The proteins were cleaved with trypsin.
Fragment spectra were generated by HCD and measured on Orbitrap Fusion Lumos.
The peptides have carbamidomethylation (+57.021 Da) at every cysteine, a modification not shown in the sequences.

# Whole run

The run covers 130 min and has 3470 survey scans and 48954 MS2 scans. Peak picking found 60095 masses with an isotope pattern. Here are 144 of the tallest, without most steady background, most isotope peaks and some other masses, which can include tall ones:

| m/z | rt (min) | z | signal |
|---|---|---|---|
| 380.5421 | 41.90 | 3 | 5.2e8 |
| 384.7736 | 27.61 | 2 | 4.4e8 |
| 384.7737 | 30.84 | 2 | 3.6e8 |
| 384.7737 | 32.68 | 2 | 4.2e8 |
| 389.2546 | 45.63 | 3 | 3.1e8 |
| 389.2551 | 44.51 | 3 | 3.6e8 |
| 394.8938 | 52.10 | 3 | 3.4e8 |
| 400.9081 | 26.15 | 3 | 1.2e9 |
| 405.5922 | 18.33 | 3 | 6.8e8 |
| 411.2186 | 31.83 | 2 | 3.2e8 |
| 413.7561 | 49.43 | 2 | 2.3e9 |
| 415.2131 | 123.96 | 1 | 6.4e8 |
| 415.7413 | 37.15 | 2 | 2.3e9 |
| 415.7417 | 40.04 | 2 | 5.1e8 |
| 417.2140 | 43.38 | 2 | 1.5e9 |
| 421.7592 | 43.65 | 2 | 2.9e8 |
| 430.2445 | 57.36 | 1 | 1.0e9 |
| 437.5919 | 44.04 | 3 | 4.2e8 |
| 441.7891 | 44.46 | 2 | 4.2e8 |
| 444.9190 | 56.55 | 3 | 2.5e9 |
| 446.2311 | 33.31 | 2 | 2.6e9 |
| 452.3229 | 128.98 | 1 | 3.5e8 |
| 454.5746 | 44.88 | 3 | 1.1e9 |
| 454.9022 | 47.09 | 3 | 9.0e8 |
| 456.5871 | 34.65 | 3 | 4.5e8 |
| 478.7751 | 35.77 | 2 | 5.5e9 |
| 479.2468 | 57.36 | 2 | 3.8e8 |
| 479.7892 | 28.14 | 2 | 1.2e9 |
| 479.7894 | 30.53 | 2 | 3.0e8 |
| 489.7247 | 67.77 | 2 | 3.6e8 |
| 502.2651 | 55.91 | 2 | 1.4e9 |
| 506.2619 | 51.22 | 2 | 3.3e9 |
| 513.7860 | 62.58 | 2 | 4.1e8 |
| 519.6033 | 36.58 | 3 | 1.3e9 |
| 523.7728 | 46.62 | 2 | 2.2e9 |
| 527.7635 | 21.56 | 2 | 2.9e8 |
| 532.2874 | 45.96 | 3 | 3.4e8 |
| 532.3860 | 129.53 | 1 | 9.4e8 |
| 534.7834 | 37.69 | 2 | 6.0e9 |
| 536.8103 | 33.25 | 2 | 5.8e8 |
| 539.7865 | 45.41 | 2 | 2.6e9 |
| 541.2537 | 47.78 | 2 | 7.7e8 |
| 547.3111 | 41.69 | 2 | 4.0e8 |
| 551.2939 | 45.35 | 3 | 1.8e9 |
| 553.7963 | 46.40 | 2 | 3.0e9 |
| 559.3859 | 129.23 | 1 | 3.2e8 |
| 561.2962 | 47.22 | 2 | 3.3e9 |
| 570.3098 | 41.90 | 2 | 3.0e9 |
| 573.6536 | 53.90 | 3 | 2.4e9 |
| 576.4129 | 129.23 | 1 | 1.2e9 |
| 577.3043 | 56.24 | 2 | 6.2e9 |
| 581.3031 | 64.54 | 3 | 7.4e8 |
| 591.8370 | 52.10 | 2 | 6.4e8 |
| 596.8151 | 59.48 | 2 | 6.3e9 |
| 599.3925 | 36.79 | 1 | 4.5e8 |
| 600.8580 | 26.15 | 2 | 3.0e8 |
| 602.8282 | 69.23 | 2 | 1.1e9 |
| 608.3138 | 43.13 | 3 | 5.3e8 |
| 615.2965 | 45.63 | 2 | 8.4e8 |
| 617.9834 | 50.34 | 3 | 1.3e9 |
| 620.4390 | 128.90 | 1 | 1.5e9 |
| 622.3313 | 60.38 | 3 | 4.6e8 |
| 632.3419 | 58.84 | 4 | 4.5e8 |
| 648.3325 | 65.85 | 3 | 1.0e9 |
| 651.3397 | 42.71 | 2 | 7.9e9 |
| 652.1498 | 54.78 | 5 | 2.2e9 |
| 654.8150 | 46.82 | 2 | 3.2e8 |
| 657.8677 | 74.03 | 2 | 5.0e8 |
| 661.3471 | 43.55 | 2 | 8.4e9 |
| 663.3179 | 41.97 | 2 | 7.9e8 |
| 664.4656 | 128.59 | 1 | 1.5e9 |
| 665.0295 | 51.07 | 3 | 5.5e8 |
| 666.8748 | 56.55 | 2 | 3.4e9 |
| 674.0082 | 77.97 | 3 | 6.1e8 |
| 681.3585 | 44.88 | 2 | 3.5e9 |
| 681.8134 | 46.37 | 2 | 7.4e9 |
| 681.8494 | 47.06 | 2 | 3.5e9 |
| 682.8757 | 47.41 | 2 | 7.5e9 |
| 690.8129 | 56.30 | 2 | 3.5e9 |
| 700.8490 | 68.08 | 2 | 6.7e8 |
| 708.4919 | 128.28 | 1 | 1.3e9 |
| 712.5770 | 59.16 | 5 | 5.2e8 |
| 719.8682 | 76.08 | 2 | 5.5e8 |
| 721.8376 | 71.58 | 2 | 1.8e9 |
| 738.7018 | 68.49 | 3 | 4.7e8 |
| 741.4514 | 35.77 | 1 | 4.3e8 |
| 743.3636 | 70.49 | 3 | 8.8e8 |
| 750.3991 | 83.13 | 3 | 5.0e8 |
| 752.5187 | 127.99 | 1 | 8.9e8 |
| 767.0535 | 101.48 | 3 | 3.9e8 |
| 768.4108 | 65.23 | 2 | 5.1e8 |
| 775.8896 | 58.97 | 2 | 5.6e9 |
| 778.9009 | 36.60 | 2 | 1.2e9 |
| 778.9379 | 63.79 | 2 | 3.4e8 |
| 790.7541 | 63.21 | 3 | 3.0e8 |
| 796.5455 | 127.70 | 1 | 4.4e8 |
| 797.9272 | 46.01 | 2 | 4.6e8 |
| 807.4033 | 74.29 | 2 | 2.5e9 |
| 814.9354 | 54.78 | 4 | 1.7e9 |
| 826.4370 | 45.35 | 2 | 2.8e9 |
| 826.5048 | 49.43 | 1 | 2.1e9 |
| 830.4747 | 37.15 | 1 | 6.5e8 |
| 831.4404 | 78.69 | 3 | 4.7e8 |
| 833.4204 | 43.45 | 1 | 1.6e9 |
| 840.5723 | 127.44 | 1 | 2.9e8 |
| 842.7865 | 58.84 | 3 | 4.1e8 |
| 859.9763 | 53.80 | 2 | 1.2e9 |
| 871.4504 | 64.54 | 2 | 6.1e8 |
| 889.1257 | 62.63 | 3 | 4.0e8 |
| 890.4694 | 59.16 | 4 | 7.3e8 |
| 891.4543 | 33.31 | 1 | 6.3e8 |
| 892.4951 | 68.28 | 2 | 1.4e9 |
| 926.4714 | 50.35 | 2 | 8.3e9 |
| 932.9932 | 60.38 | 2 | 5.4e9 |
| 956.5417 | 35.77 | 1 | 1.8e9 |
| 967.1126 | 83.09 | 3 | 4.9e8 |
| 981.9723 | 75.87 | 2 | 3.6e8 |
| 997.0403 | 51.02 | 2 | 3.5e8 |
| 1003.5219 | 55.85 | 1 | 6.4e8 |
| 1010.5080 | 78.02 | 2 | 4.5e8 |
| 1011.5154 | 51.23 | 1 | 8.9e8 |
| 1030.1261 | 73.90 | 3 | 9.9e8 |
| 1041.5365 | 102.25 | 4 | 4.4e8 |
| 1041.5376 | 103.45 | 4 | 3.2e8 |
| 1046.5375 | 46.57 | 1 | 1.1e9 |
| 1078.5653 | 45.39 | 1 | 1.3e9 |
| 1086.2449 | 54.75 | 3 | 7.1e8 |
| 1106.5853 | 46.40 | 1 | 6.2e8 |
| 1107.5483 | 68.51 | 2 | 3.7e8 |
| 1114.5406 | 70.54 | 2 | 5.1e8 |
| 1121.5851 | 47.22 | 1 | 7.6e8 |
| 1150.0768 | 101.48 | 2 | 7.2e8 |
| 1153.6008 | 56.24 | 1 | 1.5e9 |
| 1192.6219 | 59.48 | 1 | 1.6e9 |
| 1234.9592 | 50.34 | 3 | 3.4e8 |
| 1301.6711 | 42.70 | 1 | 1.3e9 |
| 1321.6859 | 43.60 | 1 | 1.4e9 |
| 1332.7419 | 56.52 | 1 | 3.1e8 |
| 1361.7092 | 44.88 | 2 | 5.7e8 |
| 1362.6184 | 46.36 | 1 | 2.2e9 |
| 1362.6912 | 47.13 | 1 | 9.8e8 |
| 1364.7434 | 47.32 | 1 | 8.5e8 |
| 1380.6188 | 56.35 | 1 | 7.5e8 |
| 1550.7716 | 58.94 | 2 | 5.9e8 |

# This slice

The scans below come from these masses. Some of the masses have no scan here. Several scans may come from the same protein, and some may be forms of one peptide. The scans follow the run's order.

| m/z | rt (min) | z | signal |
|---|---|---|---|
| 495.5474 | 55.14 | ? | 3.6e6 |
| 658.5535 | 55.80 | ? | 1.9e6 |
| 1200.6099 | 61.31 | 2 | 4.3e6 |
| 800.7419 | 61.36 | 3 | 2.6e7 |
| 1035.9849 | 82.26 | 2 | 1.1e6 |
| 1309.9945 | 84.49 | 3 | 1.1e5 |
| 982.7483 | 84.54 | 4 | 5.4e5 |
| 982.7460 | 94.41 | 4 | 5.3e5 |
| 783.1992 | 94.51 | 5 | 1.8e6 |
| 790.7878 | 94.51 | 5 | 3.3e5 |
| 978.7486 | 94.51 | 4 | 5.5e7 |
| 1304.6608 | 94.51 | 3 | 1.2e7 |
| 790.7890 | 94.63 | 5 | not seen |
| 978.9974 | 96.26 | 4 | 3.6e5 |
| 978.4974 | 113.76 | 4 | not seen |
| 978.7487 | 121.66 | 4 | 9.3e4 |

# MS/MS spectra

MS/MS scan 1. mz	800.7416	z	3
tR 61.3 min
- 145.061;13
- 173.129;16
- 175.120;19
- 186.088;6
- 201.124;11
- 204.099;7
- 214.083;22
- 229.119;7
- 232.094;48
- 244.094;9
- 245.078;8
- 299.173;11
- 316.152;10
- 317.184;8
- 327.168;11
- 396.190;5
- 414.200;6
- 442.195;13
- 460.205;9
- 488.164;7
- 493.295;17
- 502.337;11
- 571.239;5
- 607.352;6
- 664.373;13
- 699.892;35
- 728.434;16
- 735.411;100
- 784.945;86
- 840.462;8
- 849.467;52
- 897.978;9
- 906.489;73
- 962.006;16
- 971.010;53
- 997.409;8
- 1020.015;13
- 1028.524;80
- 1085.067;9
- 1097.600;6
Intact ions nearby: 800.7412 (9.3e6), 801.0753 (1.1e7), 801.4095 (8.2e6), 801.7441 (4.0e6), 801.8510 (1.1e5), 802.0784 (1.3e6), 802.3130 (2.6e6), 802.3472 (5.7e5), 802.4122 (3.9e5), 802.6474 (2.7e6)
Putative IDs:
* SGSLDENEVAANVETRPELITR (99%)
Annotated peaks: [(145.061, "b(2)"), (173.129, "SL-CO internal"), (175.120, "y(1)"), (186.088, "AN internal"), (201.124, "SL internal"), (204.099, "a(3)"), (214.083, "b(3)-H2O"), (229.119, "LD internal"), (232.094, "b(3)"), (244.094, "EN internal"), (245.078, "DE internal"), (316.152, "SLD internal"), (327.168, "b(4)-H2O"), (414.200, "NEVA internal"), (442.195, "b(5)-H2O"), (460.205, "b(5)"), (488.164, "DENE internal"), (493.295, "y(8)^2"), (502.337, "y(4)"), (571.239, "b(6)-H2O"), (607.352, "y(10)^2"), (664.373, "y(11)^2"), (699.892, "y(12)^2"), (728.434, "y(6)"), (735.411, "y(13)^2"), (784.945, "y(14)^2"), (840.462, "y(15)-H2O^2"), (849.467, "y(15)^2"), (897.978, "y(16)-NH3^2"), (906.489, "y(16)^2"), (962.006, "y(17)-H2O^2"), (971.010, "y(17)^2"), (1020.015, "y(18)-NH3^2"), (1028.524, "y(18)^2"), (1085.067, "y(19)^2"), (1097.600, "y(9)-NH3")]

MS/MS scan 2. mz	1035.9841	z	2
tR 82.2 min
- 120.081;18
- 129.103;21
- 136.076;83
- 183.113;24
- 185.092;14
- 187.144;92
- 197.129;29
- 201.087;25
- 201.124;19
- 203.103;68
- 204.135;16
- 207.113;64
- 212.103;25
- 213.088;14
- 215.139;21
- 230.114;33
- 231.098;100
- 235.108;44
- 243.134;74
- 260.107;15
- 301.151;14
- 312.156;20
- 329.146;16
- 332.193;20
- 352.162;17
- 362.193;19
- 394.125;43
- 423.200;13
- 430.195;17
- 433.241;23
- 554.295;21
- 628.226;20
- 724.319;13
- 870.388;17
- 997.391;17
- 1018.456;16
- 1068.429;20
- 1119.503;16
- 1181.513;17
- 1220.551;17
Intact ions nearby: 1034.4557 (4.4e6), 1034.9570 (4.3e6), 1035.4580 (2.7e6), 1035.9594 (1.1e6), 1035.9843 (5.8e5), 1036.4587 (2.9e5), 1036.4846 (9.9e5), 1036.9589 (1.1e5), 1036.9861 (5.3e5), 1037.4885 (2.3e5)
Putative IDs:
* AYYDDPNGTALTQAEVTEL (90%)
Annotated peaks: [(136.076, "imm Y"), (207.113, "a(2)"), (212.103, "GTA-H2O internal"), (230.114, "GTA internal"), (235.108, "b(2)"), (243.134, "y(2)-H2O"), (301.151, "TQA internal"), (329.146, "QAE internal"), (362.193, "y(3)"), (394.125, "YDD internal"), (430.195, "TQAE internal"), (554.295, "PNGTAL internal"), (628.226, "b(5)"), (997.391, "b(9)"), (1068.429, "b(10)"), (1181.513, "b(11)")]

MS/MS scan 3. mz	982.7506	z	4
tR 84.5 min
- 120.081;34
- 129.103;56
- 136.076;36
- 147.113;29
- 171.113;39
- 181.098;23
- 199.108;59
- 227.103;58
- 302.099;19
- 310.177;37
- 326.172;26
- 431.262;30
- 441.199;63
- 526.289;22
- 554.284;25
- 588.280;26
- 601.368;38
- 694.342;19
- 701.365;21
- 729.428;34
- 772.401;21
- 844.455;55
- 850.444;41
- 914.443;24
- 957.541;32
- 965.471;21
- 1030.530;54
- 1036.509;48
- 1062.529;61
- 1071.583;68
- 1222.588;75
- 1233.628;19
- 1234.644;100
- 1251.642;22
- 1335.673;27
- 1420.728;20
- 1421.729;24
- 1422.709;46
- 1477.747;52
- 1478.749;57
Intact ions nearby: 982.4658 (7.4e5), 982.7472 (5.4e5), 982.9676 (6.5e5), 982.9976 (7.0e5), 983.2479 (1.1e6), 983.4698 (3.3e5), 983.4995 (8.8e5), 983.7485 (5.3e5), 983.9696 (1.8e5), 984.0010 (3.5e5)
Putative IDs:
* TPFNQLASTKYPEVDLPTVGSM[+15.9949]LSIWADRPSAEYK (90%)
Annotated peaks: [(120.081, "imm F"), (129.103, "y(1)-H2O"), (136.076, "imm Y"), (147.113, "y(1)"), (171.113, "a(2)"), (181.098, "b(2)-H2O"), (199.108, "b(2)"), (227.103, "PE internal"), (310.177, "y(2)"), (326.172, "PEV internal"), (441.199, "PEVD internal"), (554.284, "PEVDL internal"), (588.280, "b(5)"), (694.342, "y(6)"), (701.365, "b(6)"), (772.401, "b(7)"), (850.444, "y(7)"), (965.471, "y(8)"), (1030.530, "y(19)-CH4SO^2"), (1036.509, "y(9)"), (1062.529, "y(19)^2"), (1222.588, "y(10)"), (1233.628, "b(11)-H2O"), (1251.642, "b(11)"), (1335.673, "y(11)"), (1422.709, "y(12)"), (1477.747, "b(13)"), (1478.749, "b(13) M+1")]

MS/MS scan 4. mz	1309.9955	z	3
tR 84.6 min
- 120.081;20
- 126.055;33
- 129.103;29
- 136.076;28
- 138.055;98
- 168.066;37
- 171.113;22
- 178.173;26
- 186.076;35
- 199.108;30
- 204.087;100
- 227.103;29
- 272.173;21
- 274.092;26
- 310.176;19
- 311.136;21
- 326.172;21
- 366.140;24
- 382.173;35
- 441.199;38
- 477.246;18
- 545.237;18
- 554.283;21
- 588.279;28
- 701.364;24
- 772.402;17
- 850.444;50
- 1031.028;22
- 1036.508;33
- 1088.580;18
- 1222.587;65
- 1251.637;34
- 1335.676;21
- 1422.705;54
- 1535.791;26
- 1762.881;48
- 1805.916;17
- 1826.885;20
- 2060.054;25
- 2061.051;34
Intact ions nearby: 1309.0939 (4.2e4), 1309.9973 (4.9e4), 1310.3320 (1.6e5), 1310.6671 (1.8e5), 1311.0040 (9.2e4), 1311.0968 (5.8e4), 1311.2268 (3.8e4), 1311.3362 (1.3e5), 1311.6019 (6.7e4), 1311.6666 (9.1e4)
Same neutral mass as scan 3, at another charge and at about the same time. Shared peaks include scan 3's b(7), b(11), y(2), y(7), y(9), y(10), y(11) and y(12).
Putative IDs:
* TPFNQLASTKYPEVDLPTVGSM[+15.9949]LSIWADRPSAEYK (90%)
Annotated peaks: [(120.081, "imm F"), (129.103, "y(1)-H2O"), (136.076, "imm Y"), (171.113, "a(2)"), (199.108, "b(2)"), (310.176, "y(2)"), (326.172, "PEV internal"), (441.199, "PEVD internal"), (554.283, "PEVDL internal"), (588.279, "b(5)"), (701.364, "b(6)"), (772.402, "b(7)"), (850.444, "y(7)"), (1036.508, "y(9)"), (1088.580, "b(10)"), (1222.587, "y(10)"), (1251.637, "b(11)"), (1335.676, "y(11)"), (1422.705, "y(12)"), (1535.791, "y(13)"), (1762.881, "y(16)-CH4SO"), (1826.885, "y(16)"), (2060.054, "y(19)-CH4SO"), (2061.051, "y(19)-CH4SO M+1")]

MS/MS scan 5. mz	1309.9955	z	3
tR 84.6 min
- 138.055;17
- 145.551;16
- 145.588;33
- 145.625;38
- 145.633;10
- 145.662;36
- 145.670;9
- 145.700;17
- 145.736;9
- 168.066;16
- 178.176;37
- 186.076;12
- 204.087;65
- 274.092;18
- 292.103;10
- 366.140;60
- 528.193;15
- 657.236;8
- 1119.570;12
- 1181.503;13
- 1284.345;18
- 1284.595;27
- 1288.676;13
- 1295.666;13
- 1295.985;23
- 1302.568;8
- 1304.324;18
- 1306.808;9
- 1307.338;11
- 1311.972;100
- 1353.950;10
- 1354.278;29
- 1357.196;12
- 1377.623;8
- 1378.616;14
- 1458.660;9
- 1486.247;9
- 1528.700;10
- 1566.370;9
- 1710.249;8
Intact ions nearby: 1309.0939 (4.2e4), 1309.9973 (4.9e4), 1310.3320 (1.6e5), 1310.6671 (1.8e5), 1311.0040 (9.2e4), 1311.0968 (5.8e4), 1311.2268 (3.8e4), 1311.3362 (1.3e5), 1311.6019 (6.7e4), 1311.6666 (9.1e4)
Putative IDs:
* TPFNQLASTKYPEVDLPTVGSM[+15.9949]LSIWADRPSAEYK (60%)
* something unlisted (40%)
Annotated peaks: [(1304.324, "p-NH3^3")]

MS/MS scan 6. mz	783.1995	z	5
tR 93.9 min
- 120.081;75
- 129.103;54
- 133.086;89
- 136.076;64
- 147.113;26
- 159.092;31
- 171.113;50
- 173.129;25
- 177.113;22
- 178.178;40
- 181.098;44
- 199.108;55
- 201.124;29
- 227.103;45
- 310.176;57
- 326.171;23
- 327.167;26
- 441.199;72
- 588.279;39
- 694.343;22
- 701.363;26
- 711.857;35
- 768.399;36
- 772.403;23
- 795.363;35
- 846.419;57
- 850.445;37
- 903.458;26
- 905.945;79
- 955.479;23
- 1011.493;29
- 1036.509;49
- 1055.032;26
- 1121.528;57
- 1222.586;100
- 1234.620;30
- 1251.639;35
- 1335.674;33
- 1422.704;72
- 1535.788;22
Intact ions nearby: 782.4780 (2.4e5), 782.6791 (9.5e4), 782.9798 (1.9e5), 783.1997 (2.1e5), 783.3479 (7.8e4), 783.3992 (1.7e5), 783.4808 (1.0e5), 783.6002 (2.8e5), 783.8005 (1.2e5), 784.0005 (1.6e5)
Compared with scan 4, this peptide measures about 16.00 Da lighter. Shared peaks include that scan's b(11), y(2), y(7), y(9), y(10), y(11), y(12) and y(13).
Putative IDs:
* TPFNQLASTKYPEVDLPTVGSMLSIWADRPSAEYK (99%)
Annotated peaks: [(120.081, "imm F"), (129.103, "y(1)-H2O"), (136.076, "imm Y"), (147.113, "y(1)"), (159.092, "imm W"), (171.113, "a(2)"), (173.129, "TV-CO internal"), (181.098, "b(2)-H2O"), (199.108, "b(2)"), (201.124, "TV internal"), (227.103, "PE internal"), (310.176, "y(2)"), (326.171, "PEV internal"), (441.199, "PEVD internal"), (588.279, "b(5)"), (694.343, "y(6)"), (701.363, "b(6)"), (711.857, "y(12)^2"), (768.399, "y(13)^2"), (772.403, "b(7)"), (846.419, "b(15)^2"), (850.445, "y(7)"), (905.945, "y(16)^2"), (955.479, "y(17)^2"), (1036.509, "y(9)"), (1222.586, "y(10)"), (1234.620, "b(11)-NH3"), (1251.639, "b(11)"), (1335.674, "y(11)"), (1422.704, "y(12)"), (1535.788, "y(13)")]

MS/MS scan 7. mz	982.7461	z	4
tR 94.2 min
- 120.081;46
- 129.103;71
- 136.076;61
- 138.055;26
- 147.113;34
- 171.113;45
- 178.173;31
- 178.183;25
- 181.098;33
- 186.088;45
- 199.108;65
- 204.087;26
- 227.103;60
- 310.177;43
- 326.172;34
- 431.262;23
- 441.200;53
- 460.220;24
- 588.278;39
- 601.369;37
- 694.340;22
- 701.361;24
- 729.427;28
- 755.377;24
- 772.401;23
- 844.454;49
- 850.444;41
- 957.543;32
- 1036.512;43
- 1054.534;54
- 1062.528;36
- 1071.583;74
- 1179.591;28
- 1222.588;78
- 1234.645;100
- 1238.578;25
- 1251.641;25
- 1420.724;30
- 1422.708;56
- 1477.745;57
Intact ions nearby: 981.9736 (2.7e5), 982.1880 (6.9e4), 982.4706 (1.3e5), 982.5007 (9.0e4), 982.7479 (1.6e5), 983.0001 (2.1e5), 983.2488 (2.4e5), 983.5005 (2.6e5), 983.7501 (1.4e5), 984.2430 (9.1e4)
The same neutral mass as scan 4, in a different charge state, but 10 min later. The peaks in common include scan 4's b(6), b(7), b(11), y(2), y(7), y(9), y(10) and y(12).
Putative IDs:
* TPFNQLASTKYPEVDLPTVGSM[+15.9949]LSIWADRPSAEYK (90%)
Annotated peaks: [(120.081, "imm F"), (129.103, "y(1)-H2O"), (136.076, "imm Y"), (147.113, "y(1)"), (171.113, "a(2)"), (181.098, "b(2)-H2O"), (199.108, "b(2)"), (227.103, "PE internal"), (310.177, "y(2)"), (326.172, "PEV internal"), (441.200, "PEVD internal"), (460.220, "b(4)"), (588.278, "b(5)"), (694.340, "y(6)"), (701.361, "b(6)"), (755.377, "b(7)-NH3"), (772.401, "b(7)"), (850.444, "y(7)"), (1036.512, "y(9)"), (1062.528, "y(19)^2"), (1222.588, "y(10)"), (1251.641, "b(11)"), (1422.708, "y(12)"), (1477.745, "b(13)")]
Probably co-isolated: NADGQGWYNLDQGLNGIK, 2+, precursor 981.97. Ions: b(2) 186.088, y(4) 431.262, y(6) 601.369, y(7) 729.427, y(8) 844.454, y(9) 957.543, y(10) 1071.583, y(11) 1234.645, y(12) 1420.724

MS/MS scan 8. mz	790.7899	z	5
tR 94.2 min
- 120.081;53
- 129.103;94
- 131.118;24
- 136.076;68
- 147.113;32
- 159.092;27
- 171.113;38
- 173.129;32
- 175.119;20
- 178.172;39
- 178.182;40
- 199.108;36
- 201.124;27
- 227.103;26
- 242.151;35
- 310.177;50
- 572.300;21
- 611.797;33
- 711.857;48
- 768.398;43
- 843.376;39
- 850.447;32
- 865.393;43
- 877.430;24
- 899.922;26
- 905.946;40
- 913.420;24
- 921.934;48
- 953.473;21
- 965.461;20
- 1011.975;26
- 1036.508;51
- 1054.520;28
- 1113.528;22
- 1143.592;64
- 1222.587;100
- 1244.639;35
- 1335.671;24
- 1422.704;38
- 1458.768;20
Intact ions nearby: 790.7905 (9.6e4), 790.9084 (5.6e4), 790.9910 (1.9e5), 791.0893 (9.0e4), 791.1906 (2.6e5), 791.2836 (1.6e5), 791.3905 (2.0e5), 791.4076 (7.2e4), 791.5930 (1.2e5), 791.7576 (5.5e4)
Putative IDs:
* TPFNQLASTKYP[+15.9949]EVDLPTVGSMLSIWADRPSAEYK plus a sodium ion in place of a proton (+21.982 Da), site not determined (35%)
* something unlisted (65%)
Annotated peaks: [(120.081, "imm F"), (129.103, "y(1)-H2O"), (136.076, "imm Y"), (147.113, "y(1)"), (159.092, "imm W"), (171.113, "a(2)"), (173.129, "TV-CO internal"), (199.108, "b(2)"), (201.124, "TV internal"), (242.151, "QL internal"), (310.177, "y(2)"), (611.797, "y(10)^2"), (711.857, "y(12)^2"), (768.398, "y(13)^2"), (850.447, "y(7)"), (877.430, "y(15)^2"), (905.946, "y(16)^2"), (965.461, "y(8)"), (1036.508, "y(9)"), (1054.520, "y(19)^2"), (1222.587, "y(10)"), (1335.671, "y(11)"), (1422.704, "y(12)")]

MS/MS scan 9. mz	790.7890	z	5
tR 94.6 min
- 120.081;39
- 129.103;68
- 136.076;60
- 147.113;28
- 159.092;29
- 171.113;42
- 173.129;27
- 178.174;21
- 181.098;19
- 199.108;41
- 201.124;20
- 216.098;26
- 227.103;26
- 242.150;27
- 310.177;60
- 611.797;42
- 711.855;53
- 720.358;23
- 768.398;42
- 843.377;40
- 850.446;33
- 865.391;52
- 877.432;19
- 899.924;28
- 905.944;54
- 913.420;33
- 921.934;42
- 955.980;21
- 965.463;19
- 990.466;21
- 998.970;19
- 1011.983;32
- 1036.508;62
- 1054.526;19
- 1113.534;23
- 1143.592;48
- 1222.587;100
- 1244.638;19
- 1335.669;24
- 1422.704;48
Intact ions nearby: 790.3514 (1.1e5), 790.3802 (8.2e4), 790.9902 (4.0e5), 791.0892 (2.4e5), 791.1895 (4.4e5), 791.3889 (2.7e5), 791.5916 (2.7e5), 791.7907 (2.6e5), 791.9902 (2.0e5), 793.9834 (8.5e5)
Putative IDs:
* TPFNQLASTKYPEVDLPTVGSMLSIWADRPSAEYK + a calcium ion in place of two protons (+37.947 Da) (site open) (40%)
* something unlisted (60%)
Annotated peaks: [(120.081, "imm F"), (129.103, "y(1)-H2O"), (136.076, "imm Y"), (147.113, "y(1)"), (159.092, "imm W"), (171.113, "a(2)"), (173.129, "TV-CO internal"), (181.098, "b(2)-H2O"), (199.108, "b(2)"), (201.124, "TV internal"), (242.150, "QL internal"), (310.177, "y(2)"), (611.797, "y(10)^2"), (711.855, "y(12)^2"), (768.398, "y(13)^2"), (850.446, "y(7)"), (865.391, "b(15)^2"), (877.432, "y(15)^2"), (905.944, "y(16)^2"), (913.420, "b(16)-NH3^2"), (921.934, "b(16)^2"), (965.463, "y(8)"), (1011.983, "b(18)-H2O^2"), (1036.508, "y(9)"), (1054.526, "y(19)^2"), (1222.587, "y(10)"), (1335.669, "y(11)"), (1422.704, "y(12)")]

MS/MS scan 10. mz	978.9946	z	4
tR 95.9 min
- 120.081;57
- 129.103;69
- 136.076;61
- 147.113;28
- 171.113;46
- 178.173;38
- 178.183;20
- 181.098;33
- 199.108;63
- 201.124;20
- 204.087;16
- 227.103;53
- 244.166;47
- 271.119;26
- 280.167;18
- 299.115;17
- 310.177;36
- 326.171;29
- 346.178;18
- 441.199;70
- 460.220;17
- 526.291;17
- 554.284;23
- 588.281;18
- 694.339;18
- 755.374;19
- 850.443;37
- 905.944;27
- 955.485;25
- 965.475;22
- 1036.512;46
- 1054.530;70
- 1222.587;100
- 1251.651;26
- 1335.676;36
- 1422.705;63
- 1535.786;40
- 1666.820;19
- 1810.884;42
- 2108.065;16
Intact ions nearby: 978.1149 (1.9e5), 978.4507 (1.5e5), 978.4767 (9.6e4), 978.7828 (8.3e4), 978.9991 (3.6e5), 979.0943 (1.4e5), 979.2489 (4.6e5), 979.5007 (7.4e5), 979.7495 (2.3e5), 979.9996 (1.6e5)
Putative IDs:
* TPFNQLASTKYPEVDLPTVGSMLSIWADRPSAEYK selected as M+1 (85%)
* something unlisted (15%)
Annotated peaks: [(120.081, "imm F"), (129.103, "y(1)-H2O"), (136.076, "imm Y"), (147.113, "y(1)"), (171.113, "a(2)"), (181.098, "b(2)-H2O"), (199.108, "b(2)"), (201.124, "TV internal"), (227.103, "PE internal"), (310.177, "y(2)"), (326.171, "PEV internal"), (346.178, "b(3)"), (441.199, "PEVD internal"), (460.220, "b(4)"), (554.284, "PEVDL internal"), (588.281, "b(5)"), (694.339, "y(6)"), (755.374, "b(7)-NH3"), (850.443, "y(7)"), (905.944, "y(16)^2"), (955.485, "y(17)^2"), (965.475, "y(8)"), (1036.512, "y(9)"), (1054.530, "y(19)^2"), (1222.587, "y(10)"), (1251.651, "b(11)"), (1335.676, "y(11)"), (1422.705, "y(12)"), (1535.786, "y(13)"), (1666.820, "y(14)"), (1810.884, "y(16)"), (2108.065, "y(19)")]

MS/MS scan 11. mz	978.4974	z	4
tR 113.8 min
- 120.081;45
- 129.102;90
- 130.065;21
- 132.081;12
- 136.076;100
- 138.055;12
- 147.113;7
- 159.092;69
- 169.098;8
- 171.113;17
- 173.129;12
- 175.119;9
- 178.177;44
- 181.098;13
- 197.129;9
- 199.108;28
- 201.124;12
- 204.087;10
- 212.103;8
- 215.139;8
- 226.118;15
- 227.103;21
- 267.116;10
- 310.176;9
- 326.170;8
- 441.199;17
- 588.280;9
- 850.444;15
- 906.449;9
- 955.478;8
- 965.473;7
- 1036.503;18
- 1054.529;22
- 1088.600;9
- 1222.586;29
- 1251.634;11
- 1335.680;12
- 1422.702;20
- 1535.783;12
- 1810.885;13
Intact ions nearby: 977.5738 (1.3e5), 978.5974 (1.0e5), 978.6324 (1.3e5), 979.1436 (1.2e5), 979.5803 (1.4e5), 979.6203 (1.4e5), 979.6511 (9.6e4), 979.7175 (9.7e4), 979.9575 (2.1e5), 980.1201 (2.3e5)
Putative IDs: unknown

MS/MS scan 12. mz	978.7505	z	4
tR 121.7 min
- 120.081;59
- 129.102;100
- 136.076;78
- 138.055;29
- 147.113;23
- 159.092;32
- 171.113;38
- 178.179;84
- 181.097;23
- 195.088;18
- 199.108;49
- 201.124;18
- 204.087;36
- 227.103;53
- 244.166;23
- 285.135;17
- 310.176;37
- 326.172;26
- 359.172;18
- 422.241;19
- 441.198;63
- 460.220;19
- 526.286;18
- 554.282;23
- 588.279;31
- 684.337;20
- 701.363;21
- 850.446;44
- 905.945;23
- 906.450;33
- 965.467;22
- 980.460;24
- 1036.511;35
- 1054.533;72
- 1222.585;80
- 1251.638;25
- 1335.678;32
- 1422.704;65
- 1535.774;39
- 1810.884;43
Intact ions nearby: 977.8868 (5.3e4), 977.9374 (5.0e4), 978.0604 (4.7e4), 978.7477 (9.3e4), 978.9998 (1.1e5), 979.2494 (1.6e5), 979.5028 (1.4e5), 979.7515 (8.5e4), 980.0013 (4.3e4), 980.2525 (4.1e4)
The same neutral mass as scan 6, in a different charge state, but 28 min later. Recurring here: scan 6's y(1), y(2), y(7), y(9), y(10), y(11), y(12) and y(16)^2.
Putative IDs:
* TPFNQLASTKYPEVDLPTVGSMLSIWADRPSAEYK (90%)
Annotated peaks: [(120.081, "imm F"), (129.102, "y(1)-H2O"), (136.076, "imm Y"), (147.113, "y(1)"), (159.092, "imm W"), (171.113, "a(2)"), (181.097, "b(2)-H2O"), (199.108, "b(2)"), (201.124, "TV internal"), (227.103, "PE internal"), (310.176, "y(2)"), (326.172, "PEV internal"), (359.172, "PFN internal"), (441.198, "PEVD internal"), (460.220, "b(4)"), (554.282, "PEVDL internal"), (588.279, "b(5)"), (684.337, "b(6)-NH3"), (701.363, "b(6)"), (850.446, "y(7)"), (905.945, "y(16)^2"), (906.450, "y(16)^2 M+1"), (965.467, "y(8)"), (1036.511, "y(9)"), (1054.533, "y(19)^2"), (1222.585, "y(10)"), (1251.638, "b(11)"), (1335.678, "y(11)"), (1422.704, "y(12)"), (1810.884, "y(16)")]

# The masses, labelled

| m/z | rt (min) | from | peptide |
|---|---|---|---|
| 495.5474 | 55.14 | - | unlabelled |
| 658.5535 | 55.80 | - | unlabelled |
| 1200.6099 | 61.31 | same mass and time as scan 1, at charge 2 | SGSLDENEVAANVETRPELITR |
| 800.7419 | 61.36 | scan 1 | SGSLDENEVAANVETRPELITR |
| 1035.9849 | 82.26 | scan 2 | AYYDDPNGTALTQAEVTEL |
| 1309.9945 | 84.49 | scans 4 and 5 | TPFNQLASTKYPEVDLPTVGSM[+15.9949]LSIWADRPSAEYK |
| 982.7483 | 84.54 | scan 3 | TPFNQLASTKYPEVDLPTVGSM[+15.9949]LSIWADRPSAEYK |
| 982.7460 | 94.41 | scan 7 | TPFNQLASTKYPEVDLPTVGSM[+15.9949]LSIWADRPSAEYK |
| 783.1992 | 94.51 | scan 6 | TPFNQLASTKYPEVDLPTVGSMLSIWADRPSAEYK |
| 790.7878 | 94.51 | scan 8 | TPFNQLASTKYP[+15.9949]EVDLPTVGSMLSIWADRPSAEYK plus a sodium ion in place of a proton (+21.982 Da), site not determined (only a guess) |
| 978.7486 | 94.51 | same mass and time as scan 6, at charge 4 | TPFNQLASTKYPEVDLPTVGSMLSIWADRPSAEYK |
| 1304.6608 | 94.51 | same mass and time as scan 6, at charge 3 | TPFNQLASTKYPEVDLPTVGSMLSIWADRPSAEYK |
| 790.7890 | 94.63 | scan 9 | TPFNQLASTKYPEVDLPTVGSMLSIWADRPSAEYK + a calcium ion in place of two protons (+37.947 Da) (site open) (only a guess) |
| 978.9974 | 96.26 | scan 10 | TPFNQLASTKYPEVDLPTVGSMLSIWADRPSAEYK selected as M+1 |
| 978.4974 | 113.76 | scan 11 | unlabelled |
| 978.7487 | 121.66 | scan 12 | TPFNQLASTKYPEVDLPTVGSMLSIWADRPSAEYK |